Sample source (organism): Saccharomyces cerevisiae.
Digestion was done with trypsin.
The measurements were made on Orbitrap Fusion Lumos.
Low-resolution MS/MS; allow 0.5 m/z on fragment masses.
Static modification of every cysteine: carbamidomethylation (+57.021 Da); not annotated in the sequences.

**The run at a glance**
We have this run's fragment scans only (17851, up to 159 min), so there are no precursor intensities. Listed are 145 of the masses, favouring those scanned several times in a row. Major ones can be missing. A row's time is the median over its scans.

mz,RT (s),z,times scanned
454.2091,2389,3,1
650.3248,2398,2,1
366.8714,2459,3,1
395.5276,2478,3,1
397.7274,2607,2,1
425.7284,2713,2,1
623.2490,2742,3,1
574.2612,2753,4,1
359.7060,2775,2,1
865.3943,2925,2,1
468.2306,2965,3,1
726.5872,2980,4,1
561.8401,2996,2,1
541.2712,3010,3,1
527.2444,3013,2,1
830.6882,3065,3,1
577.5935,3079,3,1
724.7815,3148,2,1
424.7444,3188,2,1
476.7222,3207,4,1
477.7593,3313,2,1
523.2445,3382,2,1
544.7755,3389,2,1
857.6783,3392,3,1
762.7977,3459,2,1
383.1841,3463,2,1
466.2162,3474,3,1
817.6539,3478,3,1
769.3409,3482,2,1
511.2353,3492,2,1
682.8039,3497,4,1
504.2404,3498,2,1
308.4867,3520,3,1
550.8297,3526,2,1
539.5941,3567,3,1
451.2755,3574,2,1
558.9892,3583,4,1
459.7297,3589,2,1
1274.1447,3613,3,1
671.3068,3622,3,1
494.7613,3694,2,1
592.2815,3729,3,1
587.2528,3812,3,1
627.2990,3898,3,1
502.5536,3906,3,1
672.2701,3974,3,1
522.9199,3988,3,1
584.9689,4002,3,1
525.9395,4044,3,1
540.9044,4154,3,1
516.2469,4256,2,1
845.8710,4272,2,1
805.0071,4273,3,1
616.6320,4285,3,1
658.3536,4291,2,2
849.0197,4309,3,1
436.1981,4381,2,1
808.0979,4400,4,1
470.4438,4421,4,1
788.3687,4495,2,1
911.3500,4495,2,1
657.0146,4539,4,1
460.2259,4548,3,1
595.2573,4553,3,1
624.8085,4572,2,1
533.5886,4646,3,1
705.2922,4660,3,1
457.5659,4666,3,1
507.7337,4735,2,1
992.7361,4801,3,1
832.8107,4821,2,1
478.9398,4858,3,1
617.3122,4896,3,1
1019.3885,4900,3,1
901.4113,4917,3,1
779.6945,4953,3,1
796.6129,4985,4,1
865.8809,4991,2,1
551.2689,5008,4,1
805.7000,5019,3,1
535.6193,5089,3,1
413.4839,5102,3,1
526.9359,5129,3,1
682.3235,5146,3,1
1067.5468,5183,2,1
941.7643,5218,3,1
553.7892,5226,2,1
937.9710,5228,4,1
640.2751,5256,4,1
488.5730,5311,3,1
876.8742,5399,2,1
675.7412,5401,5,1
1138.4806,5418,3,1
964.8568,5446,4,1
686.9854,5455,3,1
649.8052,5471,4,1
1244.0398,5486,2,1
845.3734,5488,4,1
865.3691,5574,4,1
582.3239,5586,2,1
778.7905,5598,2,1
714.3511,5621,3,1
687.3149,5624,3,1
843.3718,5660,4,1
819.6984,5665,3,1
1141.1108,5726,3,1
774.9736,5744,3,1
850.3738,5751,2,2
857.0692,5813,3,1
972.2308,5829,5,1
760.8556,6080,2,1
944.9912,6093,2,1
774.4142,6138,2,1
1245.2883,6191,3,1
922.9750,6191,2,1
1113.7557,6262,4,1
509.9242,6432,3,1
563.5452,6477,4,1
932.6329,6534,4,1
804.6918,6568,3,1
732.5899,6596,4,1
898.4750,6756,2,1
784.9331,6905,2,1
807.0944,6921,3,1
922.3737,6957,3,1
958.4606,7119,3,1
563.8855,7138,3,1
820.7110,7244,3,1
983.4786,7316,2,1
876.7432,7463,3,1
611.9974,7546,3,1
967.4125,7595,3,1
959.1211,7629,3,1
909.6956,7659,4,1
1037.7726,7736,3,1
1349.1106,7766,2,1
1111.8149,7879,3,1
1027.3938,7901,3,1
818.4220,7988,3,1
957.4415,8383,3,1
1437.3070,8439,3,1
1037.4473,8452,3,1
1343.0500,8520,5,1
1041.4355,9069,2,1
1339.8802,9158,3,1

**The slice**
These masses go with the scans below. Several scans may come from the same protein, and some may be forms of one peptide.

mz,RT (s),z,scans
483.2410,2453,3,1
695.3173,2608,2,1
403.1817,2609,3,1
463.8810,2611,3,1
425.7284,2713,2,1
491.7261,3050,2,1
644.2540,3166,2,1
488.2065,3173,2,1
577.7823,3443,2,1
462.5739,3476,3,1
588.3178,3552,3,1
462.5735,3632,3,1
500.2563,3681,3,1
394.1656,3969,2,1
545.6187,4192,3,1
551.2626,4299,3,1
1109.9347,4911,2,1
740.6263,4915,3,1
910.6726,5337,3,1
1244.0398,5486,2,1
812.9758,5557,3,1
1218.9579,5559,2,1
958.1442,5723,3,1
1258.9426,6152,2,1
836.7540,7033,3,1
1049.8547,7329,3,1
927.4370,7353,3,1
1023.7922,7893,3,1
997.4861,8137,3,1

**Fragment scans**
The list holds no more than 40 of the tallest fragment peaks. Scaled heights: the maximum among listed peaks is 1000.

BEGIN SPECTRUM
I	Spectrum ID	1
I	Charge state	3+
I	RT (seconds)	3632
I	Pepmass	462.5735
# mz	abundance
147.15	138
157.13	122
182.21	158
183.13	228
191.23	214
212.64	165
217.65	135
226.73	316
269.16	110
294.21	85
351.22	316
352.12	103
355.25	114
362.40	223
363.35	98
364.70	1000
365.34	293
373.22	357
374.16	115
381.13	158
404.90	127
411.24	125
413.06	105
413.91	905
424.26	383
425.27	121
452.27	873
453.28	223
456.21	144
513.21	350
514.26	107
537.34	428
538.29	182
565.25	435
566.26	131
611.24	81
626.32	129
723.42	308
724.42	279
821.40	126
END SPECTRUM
Peak assignments:
y1: 147.15
b3++: 191.23
b4++: 226.73
b2: 294.21
y3-H2O: 355.25
y3: 373.22
y3 isotope: 374.16
b3: 381.13
y7++: 411.24
b11+++: 413.91
a4: 424.26
b4: 452.27
b4 isotope: 453.28
y4-H3PO4: 456.21
y5-H3PO4: 513.21
y5-H3PO4 isotope: 514.26
b5: 565.25
b5 isotope: 566.26
y5: 611.24
y7-H3PO4: 723.42
y7: 821.40
Interpretation: RHSAIPLGT[+79.9663]PEK
Match probability: 99%

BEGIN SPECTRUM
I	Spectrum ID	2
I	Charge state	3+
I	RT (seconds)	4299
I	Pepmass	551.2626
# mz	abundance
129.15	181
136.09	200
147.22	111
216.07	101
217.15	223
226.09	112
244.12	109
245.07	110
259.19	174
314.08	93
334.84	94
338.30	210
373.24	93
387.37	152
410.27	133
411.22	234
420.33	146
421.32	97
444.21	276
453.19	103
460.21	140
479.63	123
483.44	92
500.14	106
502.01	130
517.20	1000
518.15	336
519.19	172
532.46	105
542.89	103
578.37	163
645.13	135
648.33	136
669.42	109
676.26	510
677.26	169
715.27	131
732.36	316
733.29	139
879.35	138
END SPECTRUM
Peak assignments:
a2: 216.07
b2-H2O: 226.09
b2: 244.12
y5++: 259.19
b7-H3PO4++: 338.30
b7++: 387.37
b4-H3PO4: 410.27
b3: 411.22
y4: 420.33
y5-NH3: 500.14
y5: 517.20
y5 isotope: 518.15
b6-H3PO4: 578.37
y6: 645.13
b6: 676.26
b6 isotope: 677.26
y7: 732.36
y7 isotope: 733.29
y8: 879.35
Interpretation: SRS[+79.9663]PPAPFSQPSTGR
Match probability: 95%
Lower-ranked matches: S[+79.9663]RSPPAPFSQPSTGR, probability 5%
Localization is not certain.

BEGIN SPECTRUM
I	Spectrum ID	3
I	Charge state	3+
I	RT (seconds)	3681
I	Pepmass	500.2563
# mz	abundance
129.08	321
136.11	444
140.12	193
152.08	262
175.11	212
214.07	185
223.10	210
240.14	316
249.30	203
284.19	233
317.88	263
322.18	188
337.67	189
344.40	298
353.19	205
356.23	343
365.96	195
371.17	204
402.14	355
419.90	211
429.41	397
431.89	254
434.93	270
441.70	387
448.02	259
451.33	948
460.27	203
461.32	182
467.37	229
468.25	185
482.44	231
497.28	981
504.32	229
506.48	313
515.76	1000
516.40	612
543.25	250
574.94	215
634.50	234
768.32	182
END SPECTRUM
Peak assignments:
y1: 175.11
y4++: 249.30
y5++: 317.88
y9+++: 344.40
b3: 356.23
b4-H3PO4: 371.17
y7++: 431.89
b4-H2O: 451.33
y8++: 467.37
y4: 497.28
y9++: 515.76
y5: 634.50
Interpretation: TS[+79.9663]SIPADIHPKPR
Match probability: 35%
Lower-ranked matches: T[+79.9663]SSIPADIHPKPR, probability 35%; TSS[+79.9663]IPADIHPKPR, probability 30%
Localization is not certain.

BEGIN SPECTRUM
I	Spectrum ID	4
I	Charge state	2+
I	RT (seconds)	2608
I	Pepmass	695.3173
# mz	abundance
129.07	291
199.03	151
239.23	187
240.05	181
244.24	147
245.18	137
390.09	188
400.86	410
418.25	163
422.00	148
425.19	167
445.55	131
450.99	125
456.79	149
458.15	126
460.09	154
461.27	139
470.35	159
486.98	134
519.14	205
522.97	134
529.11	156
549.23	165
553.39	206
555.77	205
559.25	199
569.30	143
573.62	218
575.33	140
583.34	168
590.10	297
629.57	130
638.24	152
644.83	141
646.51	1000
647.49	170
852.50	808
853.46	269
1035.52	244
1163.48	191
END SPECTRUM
Peak assignments:
b2-H2O: 239.23
y2-H2O: 244.24
y4: 390.09
y5: 553.39
b6-H3PO4: 638.24
precursor-H3PO4++: 646.51
y8: 852.50
y8 isotope: 853.46
y10-H3PO4: 1035.52
y11-H3PO4: 1163.48
Interpretation: KQNS[+79.9663]PTTYGASR
Match probability: 90%

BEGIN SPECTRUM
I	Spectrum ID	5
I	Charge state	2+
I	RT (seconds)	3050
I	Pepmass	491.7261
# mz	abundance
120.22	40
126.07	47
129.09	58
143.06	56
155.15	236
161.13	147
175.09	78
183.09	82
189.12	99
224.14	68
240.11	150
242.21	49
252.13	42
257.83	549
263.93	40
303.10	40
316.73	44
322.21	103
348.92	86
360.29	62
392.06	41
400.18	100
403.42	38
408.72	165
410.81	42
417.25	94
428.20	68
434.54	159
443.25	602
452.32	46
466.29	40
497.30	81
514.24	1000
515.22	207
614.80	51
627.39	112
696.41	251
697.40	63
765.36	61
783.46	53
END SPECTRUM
Peak assignments:
a2: 161.13
y1: 175.09
b2: 189.12
y4++: 257.83
y2: 303.10
y6-H3PO4++: 348.92
y3-NH3: 400.18
y3: 417.25
y4-NH3: 497.30
y4: 514.24
y4 isotope: 515.22
y5: 627.39
y6-H3PO4: 696.41
y6-H3PO4 isotope: 697.40
y7-H3PO4: 783.46
Interpretation: TSS[+79.9663]LPNQR
Match probability: 95%

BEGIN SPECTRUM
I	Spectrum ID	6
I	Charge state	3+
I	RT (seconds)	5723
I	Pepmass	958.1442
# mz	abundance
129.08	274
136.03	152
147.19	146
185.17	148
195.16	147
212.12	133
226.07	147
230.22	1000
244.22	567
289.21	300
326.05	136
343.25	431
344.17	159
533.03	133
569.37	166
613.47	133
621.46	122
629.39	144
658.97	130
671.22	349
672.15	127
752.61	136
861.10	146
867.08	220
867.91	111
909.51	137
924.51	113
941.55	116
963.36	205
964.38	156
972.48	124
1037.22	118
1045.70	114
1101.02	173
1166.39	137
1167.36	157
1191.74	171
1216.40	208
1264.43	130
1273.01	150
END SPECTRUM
Peak assignments:
y1-H2O: 129.08
y1: 147.19
b2-H2O: 212.12
b2: 230.22
y2: 244.22
y3 or b3: 343.25
y5: 569.37
b25+++: 909.51
a9: 941.55
y19++: 1037.22
b22-H2O++: 1191.74
b23-H3PO4++ or y23-H3PO4++: 1216.40
Interpretation: TQIVDQNLGDIDRDKVPNGGS[+79.9663]PEVPK with an M+1 precursor
Match probability: 85%

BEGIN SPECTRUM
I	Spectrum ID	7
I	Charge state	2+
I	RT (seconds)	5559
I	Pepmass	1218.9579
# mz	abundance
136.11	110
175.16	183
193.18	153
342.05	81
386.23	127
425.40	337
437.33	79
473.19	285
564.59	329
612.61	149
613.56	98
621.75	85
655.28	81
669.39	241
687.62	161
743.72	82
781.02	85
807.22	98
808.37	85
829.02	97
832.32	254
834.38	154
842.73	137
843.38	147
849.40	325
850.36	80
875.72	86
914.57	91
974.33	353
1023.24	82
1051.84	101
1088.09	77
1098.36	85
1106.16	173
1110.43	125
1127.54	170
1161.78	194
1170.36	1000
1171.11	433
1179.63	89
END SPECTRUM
Peak assignments:
imm Y: 136.11
y1: 175.16
a2: 193.18
y3: 386.23
y4: 473.19
y10++: 621.75
b6: 655.28
y6-NH3: 669.39
y7: 849.40
y7 isotope: 850.36
y16++: 1023.24
y9-NH3: 1110.43
y9: 1127.54
precursor-H3PO4++: 1170.36
Interpretation: GYGDFDS[+79.9663]EDEDYDYGRSPNR
Match probability: 99%

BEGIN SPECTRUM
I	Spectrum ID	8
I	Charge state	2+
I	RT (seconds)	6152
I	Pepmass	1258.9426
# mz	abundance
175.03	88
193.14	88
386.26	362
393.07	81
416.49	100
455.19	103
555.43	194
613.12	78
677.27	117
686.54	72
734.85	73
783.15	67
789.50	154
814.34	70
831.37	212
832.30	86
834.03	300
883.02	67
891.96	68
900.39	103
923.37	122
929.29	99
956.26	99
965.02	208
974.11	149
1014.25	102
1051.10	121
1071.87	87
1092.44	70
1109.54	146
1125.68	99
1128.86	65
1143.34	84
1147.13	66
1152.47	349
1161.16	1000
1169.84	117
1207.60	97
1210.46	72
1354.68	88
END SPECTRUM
Against scan 7, the neutral mass is about 79.97 Da heavier. Shared peaks include that scan's y1 and y3. Moved by the same mass: that scan's y7 to 929.29, y9 to 1207.60.
Peak assignments:
y1: 175.03
a2: 193.14
y3: 386.26
b4: 393.07
y4-H3PO4: 455.19
y10-H3PO4++: 613.12
y11-H3PO4++: 677.27
y12-H3PO4++: 734.85
y7-H3PO4: 831.37
y7-H3PO4 isotope: 832.30
y14-H3PO4++: 883.02
y7: 929.29
y9-H3PO4: 1109.54
y9: 1207.60
Interpretation: GYGDFDS[+79.9663]EDEDYDYGRS[+79.9663]PNR
Match probability: 70%
Lower-ranked matches: GY[+79.9663]GDFDSEDEDYDYGRS[+79.9663]PNR, probability 30%
Localization is not certain.

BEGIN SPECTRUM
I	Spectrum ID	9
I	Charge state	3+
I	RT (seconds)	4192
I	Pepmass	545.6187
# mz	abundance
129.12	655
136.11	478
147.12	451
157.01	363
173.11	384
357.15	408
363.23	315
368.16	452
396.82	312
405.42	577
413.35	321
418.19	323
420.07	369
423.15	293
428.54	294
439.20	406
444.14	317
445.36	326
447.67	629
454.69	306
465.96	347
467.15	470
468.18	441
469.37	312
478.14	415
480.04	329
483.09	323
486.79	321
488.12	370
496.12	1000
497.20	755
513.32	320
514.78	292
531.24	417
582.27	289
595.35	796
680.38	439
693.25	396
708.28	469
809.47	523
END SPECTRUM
Peak assignments:
a1 or y1-H2O: 129.12
y1: 147.12
y3: 357.15
b3: 368.16
b7++: 405.42
y4: 444.14
b4: 467.15
precursor-H3PO4+++: 513.32
y5: 531.24
b5: 595.35
b6: 708.28
b7: 809.47
Interpretation: RPNVQLTQS[+79.9663]SSPIK
Match probability: 75%
Lower-ranked matches: RPNVQLTQSS[+79.9663]SPIK, probability 10%; RPNVQLTQSSS[+79.9663]PIK, probability 10%
Localization is not certain.

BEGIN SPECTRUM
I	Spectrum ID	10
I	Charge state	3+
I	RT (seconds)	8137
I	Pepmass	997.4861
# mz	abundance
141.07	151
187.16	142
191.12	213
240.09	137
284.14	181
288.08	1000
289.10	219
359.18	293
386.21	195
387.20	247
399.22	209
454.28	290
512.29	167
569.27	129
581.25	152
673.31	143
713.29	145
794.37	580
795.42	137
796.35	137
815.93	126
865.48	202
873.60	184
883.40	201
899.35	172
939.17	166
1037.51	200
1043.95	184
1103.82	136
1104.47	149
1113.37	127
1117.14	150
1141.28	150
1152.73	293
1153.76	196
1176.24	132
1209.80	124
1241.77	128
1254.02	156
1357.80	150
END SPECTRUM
Peak assignments:
a2: 191.12
b3-H3PO4: 288.08
b3: 386.21
b4-H3PO4: 387.20
y4: 454.28
y5: 569.27
y7: 794.37
y7 isotope: 795.42
y8: 865.48
b8: 883.40
y10: 1037.51
y11: 1152.73
y11 isotope: 1153.76
y25++: 1254.02
Interpretation: AFS[+79.9663]VPADDLSGQVASLSLDTAAPQDHGLK
Match probability: 45%
Lower-ranked matches: AFSVPADDLSGQVASLS[+79.9663]LDTAAPQDHGLK, probability 20%; AFSVPADDLSGQVAS[+79.9663]LSLDTAAPQDHGLK, probability 15%; AFSVPADDLS[+79.9663]GQVASLSLDTAAPQDHGLK, probability 5%
Localization is not certain.

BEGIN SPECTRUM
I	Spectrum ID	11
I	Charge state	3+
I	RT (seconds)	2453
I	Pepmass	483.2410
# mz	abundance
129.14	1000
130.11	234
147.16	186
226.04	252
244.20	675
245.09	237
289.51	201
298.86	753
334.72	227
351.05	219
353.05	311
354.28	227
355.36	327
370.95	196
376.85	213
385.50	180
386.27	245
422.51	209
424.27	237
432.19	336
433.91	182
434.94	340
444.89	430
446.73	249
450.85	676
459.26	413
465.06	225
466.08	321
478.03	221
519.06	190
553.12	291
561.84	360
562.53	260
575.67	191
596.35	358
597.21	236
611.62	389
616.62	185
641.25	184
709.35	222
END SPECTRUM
Peak assignments:
y1-H2O: 129.14
y1: 147.16
y2: 244.20
y5++: 298.86
y6++: 355.36
precursor-H3PO4+++: 450.85
y4: 459.26
y10-H3PO4++: 561.84
y5: 596.35
y11-H3PO4++: 611.62
y6: 709.35
Interpretation: KVS[+79.9663]QESLHSQPK
Match probability: 65%
Lower-ranked matches: KVSQES[+79.9663]LHSQPK, probability 30%
Localization is not certain.

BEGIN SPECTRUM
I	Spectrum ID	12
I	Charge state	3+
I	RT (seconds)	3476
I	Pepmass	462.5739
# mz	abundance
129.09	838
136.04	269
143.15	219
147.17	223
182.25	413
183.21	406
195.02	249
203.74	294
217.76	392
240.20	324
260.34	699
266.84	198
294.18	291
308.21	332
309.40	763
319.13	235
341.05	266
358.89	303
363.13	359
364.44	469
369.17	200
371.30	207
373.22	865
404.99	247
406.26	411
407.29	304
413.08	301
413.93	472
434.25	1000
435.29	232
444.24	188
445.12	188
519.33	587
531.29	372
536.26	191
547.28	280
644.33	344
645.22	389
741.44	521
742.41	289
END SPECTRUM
The same precursor as scan 1, but 3 min earlier. A modification may sit on another residue here, which would move the fragments between the two sites. Recurring here: scan 1's b2, b11+++, y1 and y3.
Peak assignments:
a1 or y1-H2O: 129.09
y1: 147.17
b3-H3PO4++: 182.25
b4-H3PO4++: 217.76
b4++: 266.84
b2: 294.18
y7++: 371.30
y3: 373.22
b11+++: 413.93
b4-H3PO4: 434.25
b4-H3PO4 isotope: 435.29
b3-NH3: 444.24
y5: 531.29
y6: 644.33
b5: 645.22
y7: 741.44
Interpretation: RHS[+79.9663]AIPLGTPEK
Match probability: 99%

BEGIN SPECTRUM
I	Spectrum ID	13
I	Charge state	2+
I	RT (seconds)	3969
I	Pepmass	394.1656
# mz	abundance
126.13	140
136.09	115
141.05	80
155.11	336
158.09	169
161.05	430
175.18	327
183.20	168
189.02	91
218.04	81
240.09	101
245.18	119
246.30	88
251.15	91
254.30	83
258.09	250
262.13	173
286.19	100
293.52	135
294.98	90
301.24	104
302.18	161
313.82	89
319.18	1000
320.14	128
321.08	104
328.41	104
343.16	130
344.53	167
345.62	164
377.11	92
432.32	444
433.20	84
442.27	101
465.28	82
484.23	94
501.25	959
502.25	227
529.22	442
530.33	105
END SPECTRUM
Peak assignments:
y1-NH3: 158.09
a2: 161.05
y1: 175.18
b2: 189.02
y2-NH3: 245.18
b3-H3PO4: 258.09
y2: 262.13
y3-H2O: 301.24
y3-NH3: 302.18
y3: 319.18
y4: 432.32
y4 isotope: 433.20
y5-H3PO4: 501.25
y5-H3PO4 isotope: 502.25
Interpretation: GMS[+79.9663]LGSR
Match probability: 99%

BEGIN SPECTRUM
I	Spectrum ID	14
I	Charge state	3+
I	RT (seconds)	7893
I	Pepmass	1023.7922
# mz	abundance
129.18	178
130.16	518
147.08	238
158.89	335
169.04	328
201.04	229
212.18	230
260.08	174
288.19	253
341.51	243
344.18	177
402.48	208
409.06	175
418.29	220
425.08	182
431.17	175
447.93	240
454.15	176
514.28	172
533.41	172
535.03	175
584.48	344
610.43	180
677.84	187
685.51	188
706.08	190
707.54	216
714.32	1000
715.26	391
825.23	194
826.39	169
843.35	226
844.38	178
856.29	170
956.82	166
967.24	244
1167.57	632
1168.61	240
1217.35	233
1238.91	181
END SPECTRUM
Peak assignments:
y1: 147.08
y2: 260.08
b3-H2O: 288.19
y10++: 584.48
y6: 714.32
y6 isotope: 715.26
y7: 843.35
y10: 1167.57
y10 isotope: 1168.61
Interpretation: GTFTEDDAEQSS[+79.9663]PVWTAPNLEPNDQLK
Match probability: 55%
Lower-ranked matches: GTFTEDDAEQS[+79.9663]SPVWTAPNLEPNDQLK, probability 15%; GTFTEDDAEQSSPVWT[+79.9663]APNLEPNDQLK, probability 10%
Localization is not certain.

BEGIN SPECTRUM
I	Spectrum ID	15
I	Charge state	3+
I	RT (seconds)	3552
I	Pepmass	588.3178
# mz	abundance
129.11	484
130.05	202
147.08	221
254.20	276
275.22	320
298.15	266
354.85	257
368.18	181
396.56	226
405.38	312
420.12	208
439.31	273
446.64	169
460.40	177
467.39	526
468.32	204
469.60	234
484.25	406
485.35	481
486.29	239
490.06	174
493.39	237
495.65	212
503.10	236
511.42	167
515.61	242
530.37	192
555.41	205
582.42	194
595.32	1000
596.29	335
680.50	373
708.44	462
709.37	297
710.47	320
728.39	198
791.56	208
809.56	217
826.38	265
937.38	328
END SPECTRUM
Peak assignments:
a1 or y1-H2O: 129.11
y1: 147.08
b2: 254.20
y2: 275.22
b5++: 298.15
b6++: 354.85
b3: 368.18
b7++: 405.38
a4: 439.31
y4-H2O or b4: 467.39
b8++: 469.60
y4: 485.35
precursor-H2O+++: 582.42
b5: 595.32
b5 isotope: 596.29
b6: 708.44
y7-H3PO4: 728.39
b7: 809.56
y7: 826.38
b8: 937.38
Interpretation: RPNVQLTQSSS[+79.9663]PIKK
Match probability: 80%
Lower-ranked matches: RPNVQLTQSS[+79.9663]SPIKK, probability 10%; RPNVQLTQS[+79.9663]SSPIKK, probability 5%
Localization is not certain.

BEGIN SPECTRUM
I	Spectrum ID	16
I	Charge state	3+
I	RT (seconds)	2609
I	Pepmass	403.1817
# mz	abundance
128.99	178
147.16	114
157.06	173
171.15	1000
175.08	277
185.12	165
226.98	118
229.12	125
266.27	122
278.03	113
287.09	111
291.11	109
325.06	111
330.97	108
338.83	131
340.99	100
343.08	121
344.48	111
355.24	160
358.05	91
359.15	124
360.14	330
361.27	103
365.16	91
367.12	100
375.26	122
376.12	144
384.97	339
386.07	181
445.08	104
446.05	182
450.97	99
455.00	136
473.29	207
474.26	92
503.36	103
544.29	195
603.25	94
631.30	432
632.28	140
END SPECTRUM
Peak assignments:
y1-H2O: 157.06
y1: 175.08
y2-NH3: 229.12
y3: 360.14
y3 isotope: 361.27
y7++: 384.97
y4: 473.29
y5: 544.29
y6: 631.30
y6 isotope: 632.28
Interpretation: SNS[+79.9663]AHSALNAR
Match probability: 65%
Lower-ranked matches: S[+79.9663]NSAHSALNAR, probability 25%; SNSAHS[+79.9663]ALNAR, probability 5%
Localization is not certain.

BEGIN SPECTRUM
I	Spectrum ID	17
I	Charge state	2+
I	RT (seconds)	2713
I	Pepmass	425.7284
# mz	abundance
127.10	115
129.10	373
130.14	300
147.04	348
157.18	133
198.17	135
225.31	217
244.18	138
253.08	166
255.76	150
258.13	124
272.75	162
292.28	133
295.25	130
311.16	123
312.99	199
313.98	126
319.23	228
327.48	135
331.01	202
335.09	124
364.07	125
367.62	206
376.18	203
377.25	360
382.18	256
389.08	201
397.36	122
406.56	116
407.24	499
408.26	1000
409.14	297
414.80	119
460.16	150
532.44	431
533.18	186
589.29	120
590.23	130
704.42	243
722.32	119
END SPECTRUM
Peak assignments:
a1: 129.10
y1: 147.04
y2-H2O: 244.18
b2-NH3: 253.08
y3: 319.23
b4: 532.44
b5: 589.29
b6: 704.42
Interpretation: RIFDGDK
Match probability: 80%

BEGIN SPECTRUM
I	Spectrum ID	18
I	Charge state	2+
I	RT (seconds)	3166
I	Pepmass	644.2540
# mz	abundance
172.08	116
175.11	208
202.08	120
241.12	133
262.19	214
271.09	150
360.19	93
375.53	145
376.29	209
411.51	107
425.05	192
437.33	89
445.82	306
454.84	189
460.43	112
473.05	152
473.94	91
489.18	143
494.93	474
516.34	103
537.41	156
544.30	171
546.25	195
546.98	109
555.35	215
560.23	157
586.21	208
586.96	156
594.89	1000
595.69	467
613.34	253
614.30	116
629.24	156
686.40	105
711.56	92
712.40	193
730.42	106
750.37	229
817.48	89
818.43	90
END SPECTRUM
Peak assignments:
y1: 175.11
b2: 202.08
b3-H3PO4: 271.09
y3: 360.19
y8++: 460.43
y9-H3PO4++: 494.93
y5: 544.30
b5-NH3: 560.23
precursor-H3PO4++: 594.89
y6-H3PO4: 613.34
y6-H3PO4 isotope: 614.30
y7-H3PO4: 750.37
Interpretation: SNS[+79.9663]AHS[+79.9663]ALNAR
Match probability: 75%
Lower-ranked matches: S[+79.9663]NSAHS[+79.9663]ALNAR, probability 25%
Localization is not certain.

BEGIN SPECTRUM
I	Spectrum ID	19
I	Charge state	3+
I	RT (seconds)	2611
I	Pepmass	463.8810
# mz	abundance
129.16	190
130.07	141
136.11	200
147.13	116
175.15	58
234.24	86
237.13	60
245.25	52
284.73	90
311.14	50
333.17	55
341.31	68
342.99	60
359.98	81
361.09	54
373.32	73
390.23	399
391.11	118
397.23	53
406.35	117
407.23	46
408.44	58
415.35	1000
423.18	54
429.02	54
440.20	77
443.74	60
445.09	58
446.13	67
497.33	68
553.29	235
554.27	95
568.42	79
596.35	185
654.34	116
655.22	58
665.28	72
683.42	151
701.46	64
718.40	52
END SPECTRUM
Peak assignments:
b2++: 129.16
imm Y: 136.11
y1: 175.15
y3: 333.17
y4: 390.23
y4 isotope: 391.11
b4-H3PO4: 440.20
y5: 553.29
y5 isotope: 554.27
y6: 654.34
y6 isotope: 655.22
b6-H2O: 718.40
Interpretation: KQNS[+79.9663]PTTYGASR
Match probability: 90%
Lower-ranked matches: KQNSPT[+79.9663]TYGASR, probability 5%
Localization is not certain.

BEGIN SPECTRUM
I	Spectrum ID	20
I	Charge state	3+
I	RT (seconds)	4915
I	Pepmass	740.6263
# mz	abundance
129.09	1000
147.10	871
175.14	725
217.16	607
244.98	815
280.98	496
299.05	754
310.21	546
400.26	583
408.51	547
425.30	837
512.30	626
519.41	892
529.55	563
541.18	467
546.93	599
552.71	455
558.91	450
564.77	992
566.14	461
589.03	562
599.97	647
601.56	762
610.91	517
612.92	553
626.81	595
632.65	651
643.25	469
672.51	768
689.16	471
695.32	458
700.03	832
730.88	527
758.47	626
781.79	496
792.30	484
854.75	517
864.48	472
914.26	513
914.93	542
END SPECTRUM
Peak assignments:
y1 or a2: 147.10
b2: 175.14
y2: 310.21
y3: 425.30
y4: 512.30
b12-H3PO4++: 546.93
Interpretation: SSSST[+79.9663]PFSTGGNDSNNSSDYK with an M+1 precursor
Match probability: 35%
Lower-ranked matches: SSSSTPFS[+79.9663]TGGNDSNNSSDYK with an M+1 precursor, probability 15%; SSSS[+79.9663]TPFSTGGNDSNNSSDYK with an M+1 precursor, probability 10%; SSS[+79.9663]STPFSTGGNDSNNSSDYK with an M+1 precursor, probability 10%
Localization is not certain.

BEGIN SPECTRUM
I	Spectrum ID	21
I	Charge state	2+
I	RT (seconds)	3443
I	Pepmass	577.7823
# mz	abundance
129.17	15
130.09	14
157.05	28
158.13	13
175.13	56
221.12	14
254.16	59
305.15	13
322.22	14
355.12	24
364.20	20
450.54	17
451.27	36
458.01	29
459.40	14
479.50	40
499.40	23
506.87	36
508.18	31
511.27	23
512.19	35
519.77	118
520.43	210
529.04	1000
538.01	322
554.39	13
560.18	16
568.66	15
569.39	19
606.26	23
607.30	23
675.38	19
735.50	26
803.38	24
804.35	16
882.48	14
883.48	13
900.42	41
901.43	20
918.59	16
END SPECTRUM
Peak assignments: none made
Interpretation: no confident match

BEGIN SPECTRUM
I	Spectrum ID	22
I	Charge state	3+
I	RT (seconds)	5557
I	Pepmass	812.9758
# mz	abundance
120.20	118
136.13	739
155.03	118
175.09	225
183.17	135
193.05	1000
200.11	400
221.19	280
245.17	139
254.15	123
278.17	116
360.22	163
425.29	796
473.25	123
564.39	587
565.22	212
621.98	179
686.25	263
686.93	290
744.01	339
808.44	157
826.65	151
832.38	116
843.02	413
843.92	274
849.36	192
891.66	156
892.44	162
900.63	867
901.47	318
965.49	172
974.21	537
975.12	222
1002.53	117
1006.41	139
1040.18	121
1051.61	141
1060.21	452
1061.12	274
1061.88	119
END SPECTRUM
Same neutral mass as scan 7, at another charge and at about the same time. The peaks in common include that scan's y1, y4, y7 and y10++.
Peak assignments:
imm F: 120.20
imm Y: 136.13
y1: 175.09
a2: 193.05
b2: 221.19
b3: 278.17
y7++: 425.29
y4: 473.25
y9++: 564.39
y10++: 621.98
y6 or y11++: 686.25
y12++: 744.01
y13++: 808.44
y7-NH3: 832.38
y14-H3PO4++: 843.02
y7: 849.36
y14++: 891.66
y15-H3PO4++: 900.63
y18-H3PO4++: 1060.21
Interpretation: GYGDFDS[+79.9663]EDEDYDYGRSPNR
Match probability: 99%

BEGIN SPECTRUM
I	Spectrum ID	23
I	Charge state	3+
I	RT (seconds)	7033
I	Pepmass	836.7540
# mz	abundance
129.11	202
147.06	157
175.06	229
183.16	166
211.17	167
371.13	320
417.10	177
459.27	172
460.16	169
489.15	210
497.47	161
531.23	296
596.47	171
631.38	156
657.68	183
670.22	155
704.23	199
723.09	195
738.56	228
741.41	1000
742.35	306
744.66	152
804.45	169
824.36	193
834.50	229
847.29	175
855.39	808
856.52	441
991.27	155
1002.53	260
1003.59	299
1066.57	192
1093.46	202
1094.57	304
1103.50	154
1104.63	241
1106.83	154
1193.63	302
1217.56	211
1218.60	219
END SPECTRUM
Peak assignments:
y1: 175.06
y6++: 371.13
y3: 417.10
y4: 531.23
y6: 741.41
y6 isotope: 742.35
precursor-H3PO4+++: 804.45
y7: 855.39
y7 isotope: 856.52
y8: 1002.53
b10: 1093.46
y9: 1103.50
b12-H3PO4: 1193.63
y10: 1217.56
Interpretation: SNSTS[+79.9663]PRPSVVVNTFNPINIER
Match probability: 40%
Lower-ranked matches: S[+79.9663]NSTSPRPSVVVNTFNPINIER, probability 35%; SNS[+79.9663]TSPRPSVVVNTFNPINIER, probability 10%; SNST[+79.9663]SPRPSVVVNTFNPINIER, probability 10%
Localization is not certain.

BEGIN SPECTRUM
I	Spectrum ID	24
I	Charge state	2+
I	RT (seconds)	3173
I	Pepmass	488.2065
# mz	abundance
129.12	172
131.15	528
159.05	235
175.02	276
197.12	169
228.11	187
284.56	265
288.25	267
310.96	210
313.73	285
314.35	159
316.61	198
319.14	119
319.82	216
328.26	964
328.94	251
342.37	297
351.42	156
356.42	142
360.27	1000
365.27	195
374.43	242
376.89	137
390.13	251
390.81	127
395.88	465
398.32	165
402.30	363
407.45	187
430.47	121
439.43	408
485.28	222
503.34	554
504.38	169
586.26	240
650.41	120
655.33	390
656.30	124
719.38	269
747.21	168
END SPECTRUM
Peak assignments:
a2: 131.15
b2: 159.05
y1: 175.02
b3-H3PO4: 228.11
y2: 288.25
y6-H3PO4++: 360.27
y7-H3PO4++: 395.88
y3: 402.30
precursor-H3PO4++: 439.43
y4-H2O: 485.28
y4: 503.34
y4 isotope: 504.38
y5: 650.41
y6-H3PO4: 719.38
Interpretation: SAS[+79.9663]M[+15.9949]TNLR
Match probability: 98%

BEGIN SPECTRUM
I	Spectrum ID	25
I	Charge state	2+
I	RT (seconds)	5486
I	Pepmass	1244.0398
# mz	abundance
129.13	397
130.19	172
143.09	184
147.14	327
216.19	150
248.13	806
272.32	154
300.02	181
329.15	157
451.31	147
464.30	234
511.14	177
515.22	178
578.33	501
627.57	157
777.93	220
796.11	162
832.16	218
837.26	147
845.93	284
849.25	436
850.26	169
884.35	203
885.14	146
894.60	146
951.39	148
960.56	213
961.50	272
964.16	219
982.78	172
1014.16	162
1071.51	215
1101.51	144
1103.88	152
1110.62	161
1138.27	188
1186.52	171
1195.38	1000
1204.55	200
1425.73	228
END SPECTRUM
Peak assignments:
y1-H2O: 129.13
a2: 143.09
y1: 147.14
y2: 248.13
y4: 464.30
y5: 578.33
y15++: 845.93
y8: 849.25
y8 isotope: 850.26
y16-H2O++: 894.60
y17++: 960.56
b19-H3PO4++: 1014.16
b20-H3PO4++: 1071.51
y19++: 1101.51
precursor-H3PO4++: 1195.38
b13-H3PO4: 1425.73
Interpretation: GIDS[+79.9663]DNDNVIREDDTGINTDTK
Match probability: 99%

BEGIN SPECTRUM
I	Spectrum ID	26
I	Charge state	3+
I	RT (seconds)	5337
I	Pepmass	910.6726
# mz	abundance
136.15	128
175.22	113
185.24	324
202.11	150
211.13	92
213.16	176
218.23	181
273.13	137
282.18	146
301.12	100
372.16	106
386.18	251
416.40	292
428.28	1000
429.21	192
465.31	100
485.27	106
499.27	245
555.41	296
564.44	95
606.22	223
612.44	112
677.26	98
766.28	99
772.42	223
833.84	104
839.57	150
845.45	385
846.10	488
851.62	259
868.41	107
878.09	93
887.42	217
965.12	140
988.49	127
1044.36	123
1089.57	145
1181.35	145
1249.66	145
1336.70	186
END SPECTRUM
Compared with scan 7, this peptide measures about 293.09 Da heavier. Shared peaks include that scan's y1 and y3. Shifted by that mass: scan 7's y4 to 766.28 (y6 here).
Peak assignments:
imm Y: 136.15
y1: 175.22
y3: 386.18
y7-H3PO4++ or b4-H2O: 416.40
y7++: 465.31
y9-H3PO4++: 555.41
b6: 606.22
y11-H3PO4++: 677.26
y6: 766.28
b8: 868.41
precursor-H3PO4+++: 878.09
y8: 1044.36
b18++: 1089.57
b11-H3PO4 or y19-H3PO4++: 1181.35
Interpretation: GRGYGDFDS[+79.9663]EDEDYDYGRS[+79.9663]PNR
Match probability: 99%

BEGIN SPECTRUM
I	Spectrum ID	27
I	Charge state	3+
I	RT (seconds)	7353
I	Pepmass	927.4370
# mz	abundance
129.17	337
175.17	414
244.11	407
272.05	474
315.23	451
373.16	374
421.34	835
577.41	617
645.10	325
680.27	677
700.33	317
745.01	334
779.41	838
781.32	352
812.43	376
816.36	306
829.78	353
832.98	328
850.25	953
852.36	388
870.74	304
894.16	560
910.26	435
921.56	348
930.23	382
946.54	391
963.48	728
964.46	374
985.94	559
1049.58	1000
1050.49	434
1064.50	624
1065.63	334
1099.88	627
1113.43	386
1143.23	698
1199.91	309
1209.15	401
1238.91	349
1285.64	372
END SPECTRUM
Peak assignments:
y1: 175.17
y3: 421.34
y6: 680.27
y7: 779.41
y14++: 816.36
y21+++: 832.98
y8: 850.25
y22+++: 870.74
y15++: 894.16
precursor-H2O+++: 921.56
y9: 963.48
y9 isotope: 964.46
y18-H3PO4++: 1049.58
y10: 1064.50
y10 isotope: 1065.63
Interpretation: LGNNSVES[+79.9663]LRECNYTLAVSGDVFR
Match probability: 65%
Lower-ranked matches: LGNNS[+79.9663]VESLRECNYTLAVSGDVFR, probability 20%
Localization is not certain.

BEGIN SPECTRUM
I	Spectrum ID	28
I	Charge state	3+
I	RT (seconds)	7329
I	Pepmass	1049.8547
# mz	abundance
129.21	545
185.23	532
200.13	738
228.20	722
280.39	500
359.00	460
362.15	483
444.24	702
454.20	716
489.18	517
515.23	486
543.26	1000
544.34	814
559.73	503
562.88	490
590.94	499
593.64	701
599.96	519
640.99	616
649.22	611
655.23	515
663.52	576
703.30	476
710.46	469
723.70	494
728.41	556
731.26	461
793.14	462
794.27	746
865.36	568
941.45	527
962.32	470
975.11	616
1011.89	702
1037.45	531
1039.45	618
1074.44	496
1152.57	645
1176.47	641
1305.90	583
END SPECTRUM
Peak assignments:
a2: 200.13
b2: 228.20
b4-H3PO4: 444.24
y4: 454.20
b5-H3PO4: 543.26
b12-H3PO4++: 599.96
y7: 794.27
y8: 865.36
b18++ or b9-H3PO4: 941.45
y10: 1037.45
b9: 1039.45
y11: 1152.57
Interpretation: RAFS[+79.9663]VPADDLSGQVASLSLDTAAPQDHGLK with an M+1 precursor
Match probability: 90%

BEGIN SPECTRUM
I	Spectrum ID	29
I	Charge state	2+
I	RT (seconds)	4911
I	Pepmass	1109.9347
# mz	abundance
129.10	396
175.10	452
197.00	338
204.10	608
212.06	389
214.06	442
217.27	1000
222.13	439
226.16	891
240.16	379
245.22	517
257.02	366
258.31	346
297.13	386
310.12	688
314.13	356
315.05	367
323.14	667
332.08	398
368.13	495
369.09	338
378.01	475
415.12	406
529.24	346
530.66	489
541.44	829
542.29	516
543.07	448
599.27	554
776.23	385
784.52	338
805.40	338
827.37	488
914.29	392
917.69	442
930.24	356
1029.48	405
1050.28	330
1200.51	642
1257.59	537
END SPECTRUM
Peak assignments:
y1-H2O: 129.10
b2: 175.10
y2: 310.12
b6-H3PO4: 529.24
y5: 599.27
y7: 827.37
y8: 914.29
y9: 1029.48
y11: 1200.51
y12: 1257.59
Interpretation: SSSST[+79.9663]PFSTGGNDSNNSSDYK
Match probability: 60%
Lower-ranked matches: SSSS[+79.9663]TPFSTGGNDSNNSSDYK, probability 15%; SSSSTPFS[+79.9663]TGGNDSNNSSDYK, probability 10%; SSS[+79.9663]STPFSTGGNDSNNSSDYK, probability 5%
Localization is not certain.

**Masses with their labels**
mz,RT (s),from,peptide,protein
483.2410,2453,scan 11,KVS[+79.9663]QESLHSQPK (site uncertain),SEG1
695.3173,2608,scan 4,KQNS[+79.9663]PTTYGASR,LEO1
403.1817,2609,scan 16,SNS[+79.9663]AHSALNAR (site uncertain),SEG1
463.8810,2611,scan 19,KQNS[+79.9663]PTTYGASR (site uncertain),LEO1
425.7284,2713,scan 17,RIFDGDK (uncertain),"ADE57, if the peptide is right"
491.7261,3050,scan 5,TSS[+79.9663]LPNQR,SEG1
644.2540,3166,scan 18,SNS[+79.9663]AHS[+79.9663]ALNAR (site uncertain),SEG1
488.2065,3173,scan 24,SAS[+79.9663]M[+15.9949]TNLR,SEG1
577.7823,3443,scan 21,unassigned,-
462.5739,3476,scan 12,RHS[+79.9663]AIPLGTPEK,SEG1
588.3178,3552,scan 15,RPNVQLTQSSS[+79.9663]PIKK (site uncertain),BIR1
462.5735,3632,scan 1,RHSAIPLGT[+79.9663]PEK,SEG1
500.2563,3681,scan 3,TS[+79.9663]SIPADIHPKPR (site uncertain),BIR1
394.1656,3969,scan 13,GMS[+79.9663]LGSR,YSC84
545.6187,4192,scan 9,RPNVQLTQS[+79.9663]SSPIK (site uncertain),BIR1
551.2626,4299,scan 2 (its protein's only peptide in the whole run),SRS[+79.9663]PPAPFSQPSTGR (site uncertain),NRD1 (rests on one peptide)
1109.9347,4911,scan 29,SSSST[+79.9663]PFSTGGNDSNNSSDYK (site uncertain),UBP7
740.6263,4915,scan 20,SSSST[+79.9663]PFSTGGNDSNNSSDYK with an M+1 precursor (only a guess),"UBP7, if the peptide is right"
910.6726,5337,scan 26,GRGYGDFDS[+79.9663]EDEDYDYGRS[+79.9663]PNR,YSC84
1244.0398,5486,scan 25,GIDS[+79.9663]DNDNVIREDDTGINTDTK,BIR1
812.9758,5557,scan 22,GYGDFDS[+79.9663]EDEDYDYGRSPNR,YSC84
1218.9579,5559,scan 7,GYGDFDS[+79.9663]EDEDYDYGRSPNR,YSC84
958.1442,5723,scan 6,TQIVDQNLGDIDRDKVPNGGS[+79.9663]PEVPK with an M+1 precursor,BIR1
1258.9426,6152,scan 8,GYGDFDS[+79.9663]EDEDYDYGRS[+79.9663]PNR (site uncertain),YSC84
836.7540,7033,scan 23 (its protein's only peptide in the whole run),SNSTS[+79.9663]PRPSVVVNTFNPINIER (site uncertain),VHS3 (rests on one peptide)
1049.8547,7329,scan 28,RAFS[+79.9663]VPADDLSGQVASLSLDTAAPQDHGLK with an M+1 precursor,UBP7
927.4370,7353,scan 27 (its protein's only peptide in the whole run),LGNNSVES[+79.9663]LRECNYTLAVSGDVFR (site uncertain),YPK9 (rests on one peptide)
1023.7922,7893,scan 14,GTFTEDDAEQSS[+79.9663]PVWTAPNLEPNDQLK (uncertain),"UBP7, if the peptide is right"
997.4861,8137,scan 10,AFS[+79.9663]VPADDLSGQVASLSLDTAAPQDHGLK (site uncertain),UBP7

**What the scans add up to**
- Scans 1, 5, 11, 12, 16, 18 and 24: 5 peptides of Eisosome protein SEG1 (SEG1, Q04279). These scans cover residues 46-53, 116-123, 215-225, 233-244 and 667-678 of its 960 residues.
- Scans 3, 6, 9, 15 and 25: 5 peptides of Chromosomal passenger complex protein BIR1 (BIR1, P47134). These scans cover residues 373-387, 474-495, 532-557 and 618-630 of its 954 residues.
- Scans 7, 8, 13, 22 and 26: 3 peptides of Protein YSC84 (YSC84, P32793). These scans cover residues 272-278 and 293-314 of its 468 residues.
- Scans 10, 28 and 29: 3 peptides of Ubiquitin carboxyl-terminal hydrolase 7 (UBP7, P40453). These scans cover residues 152-181 and 922-942 of its 1071 residues. Scans 14 and 20 may belong here too.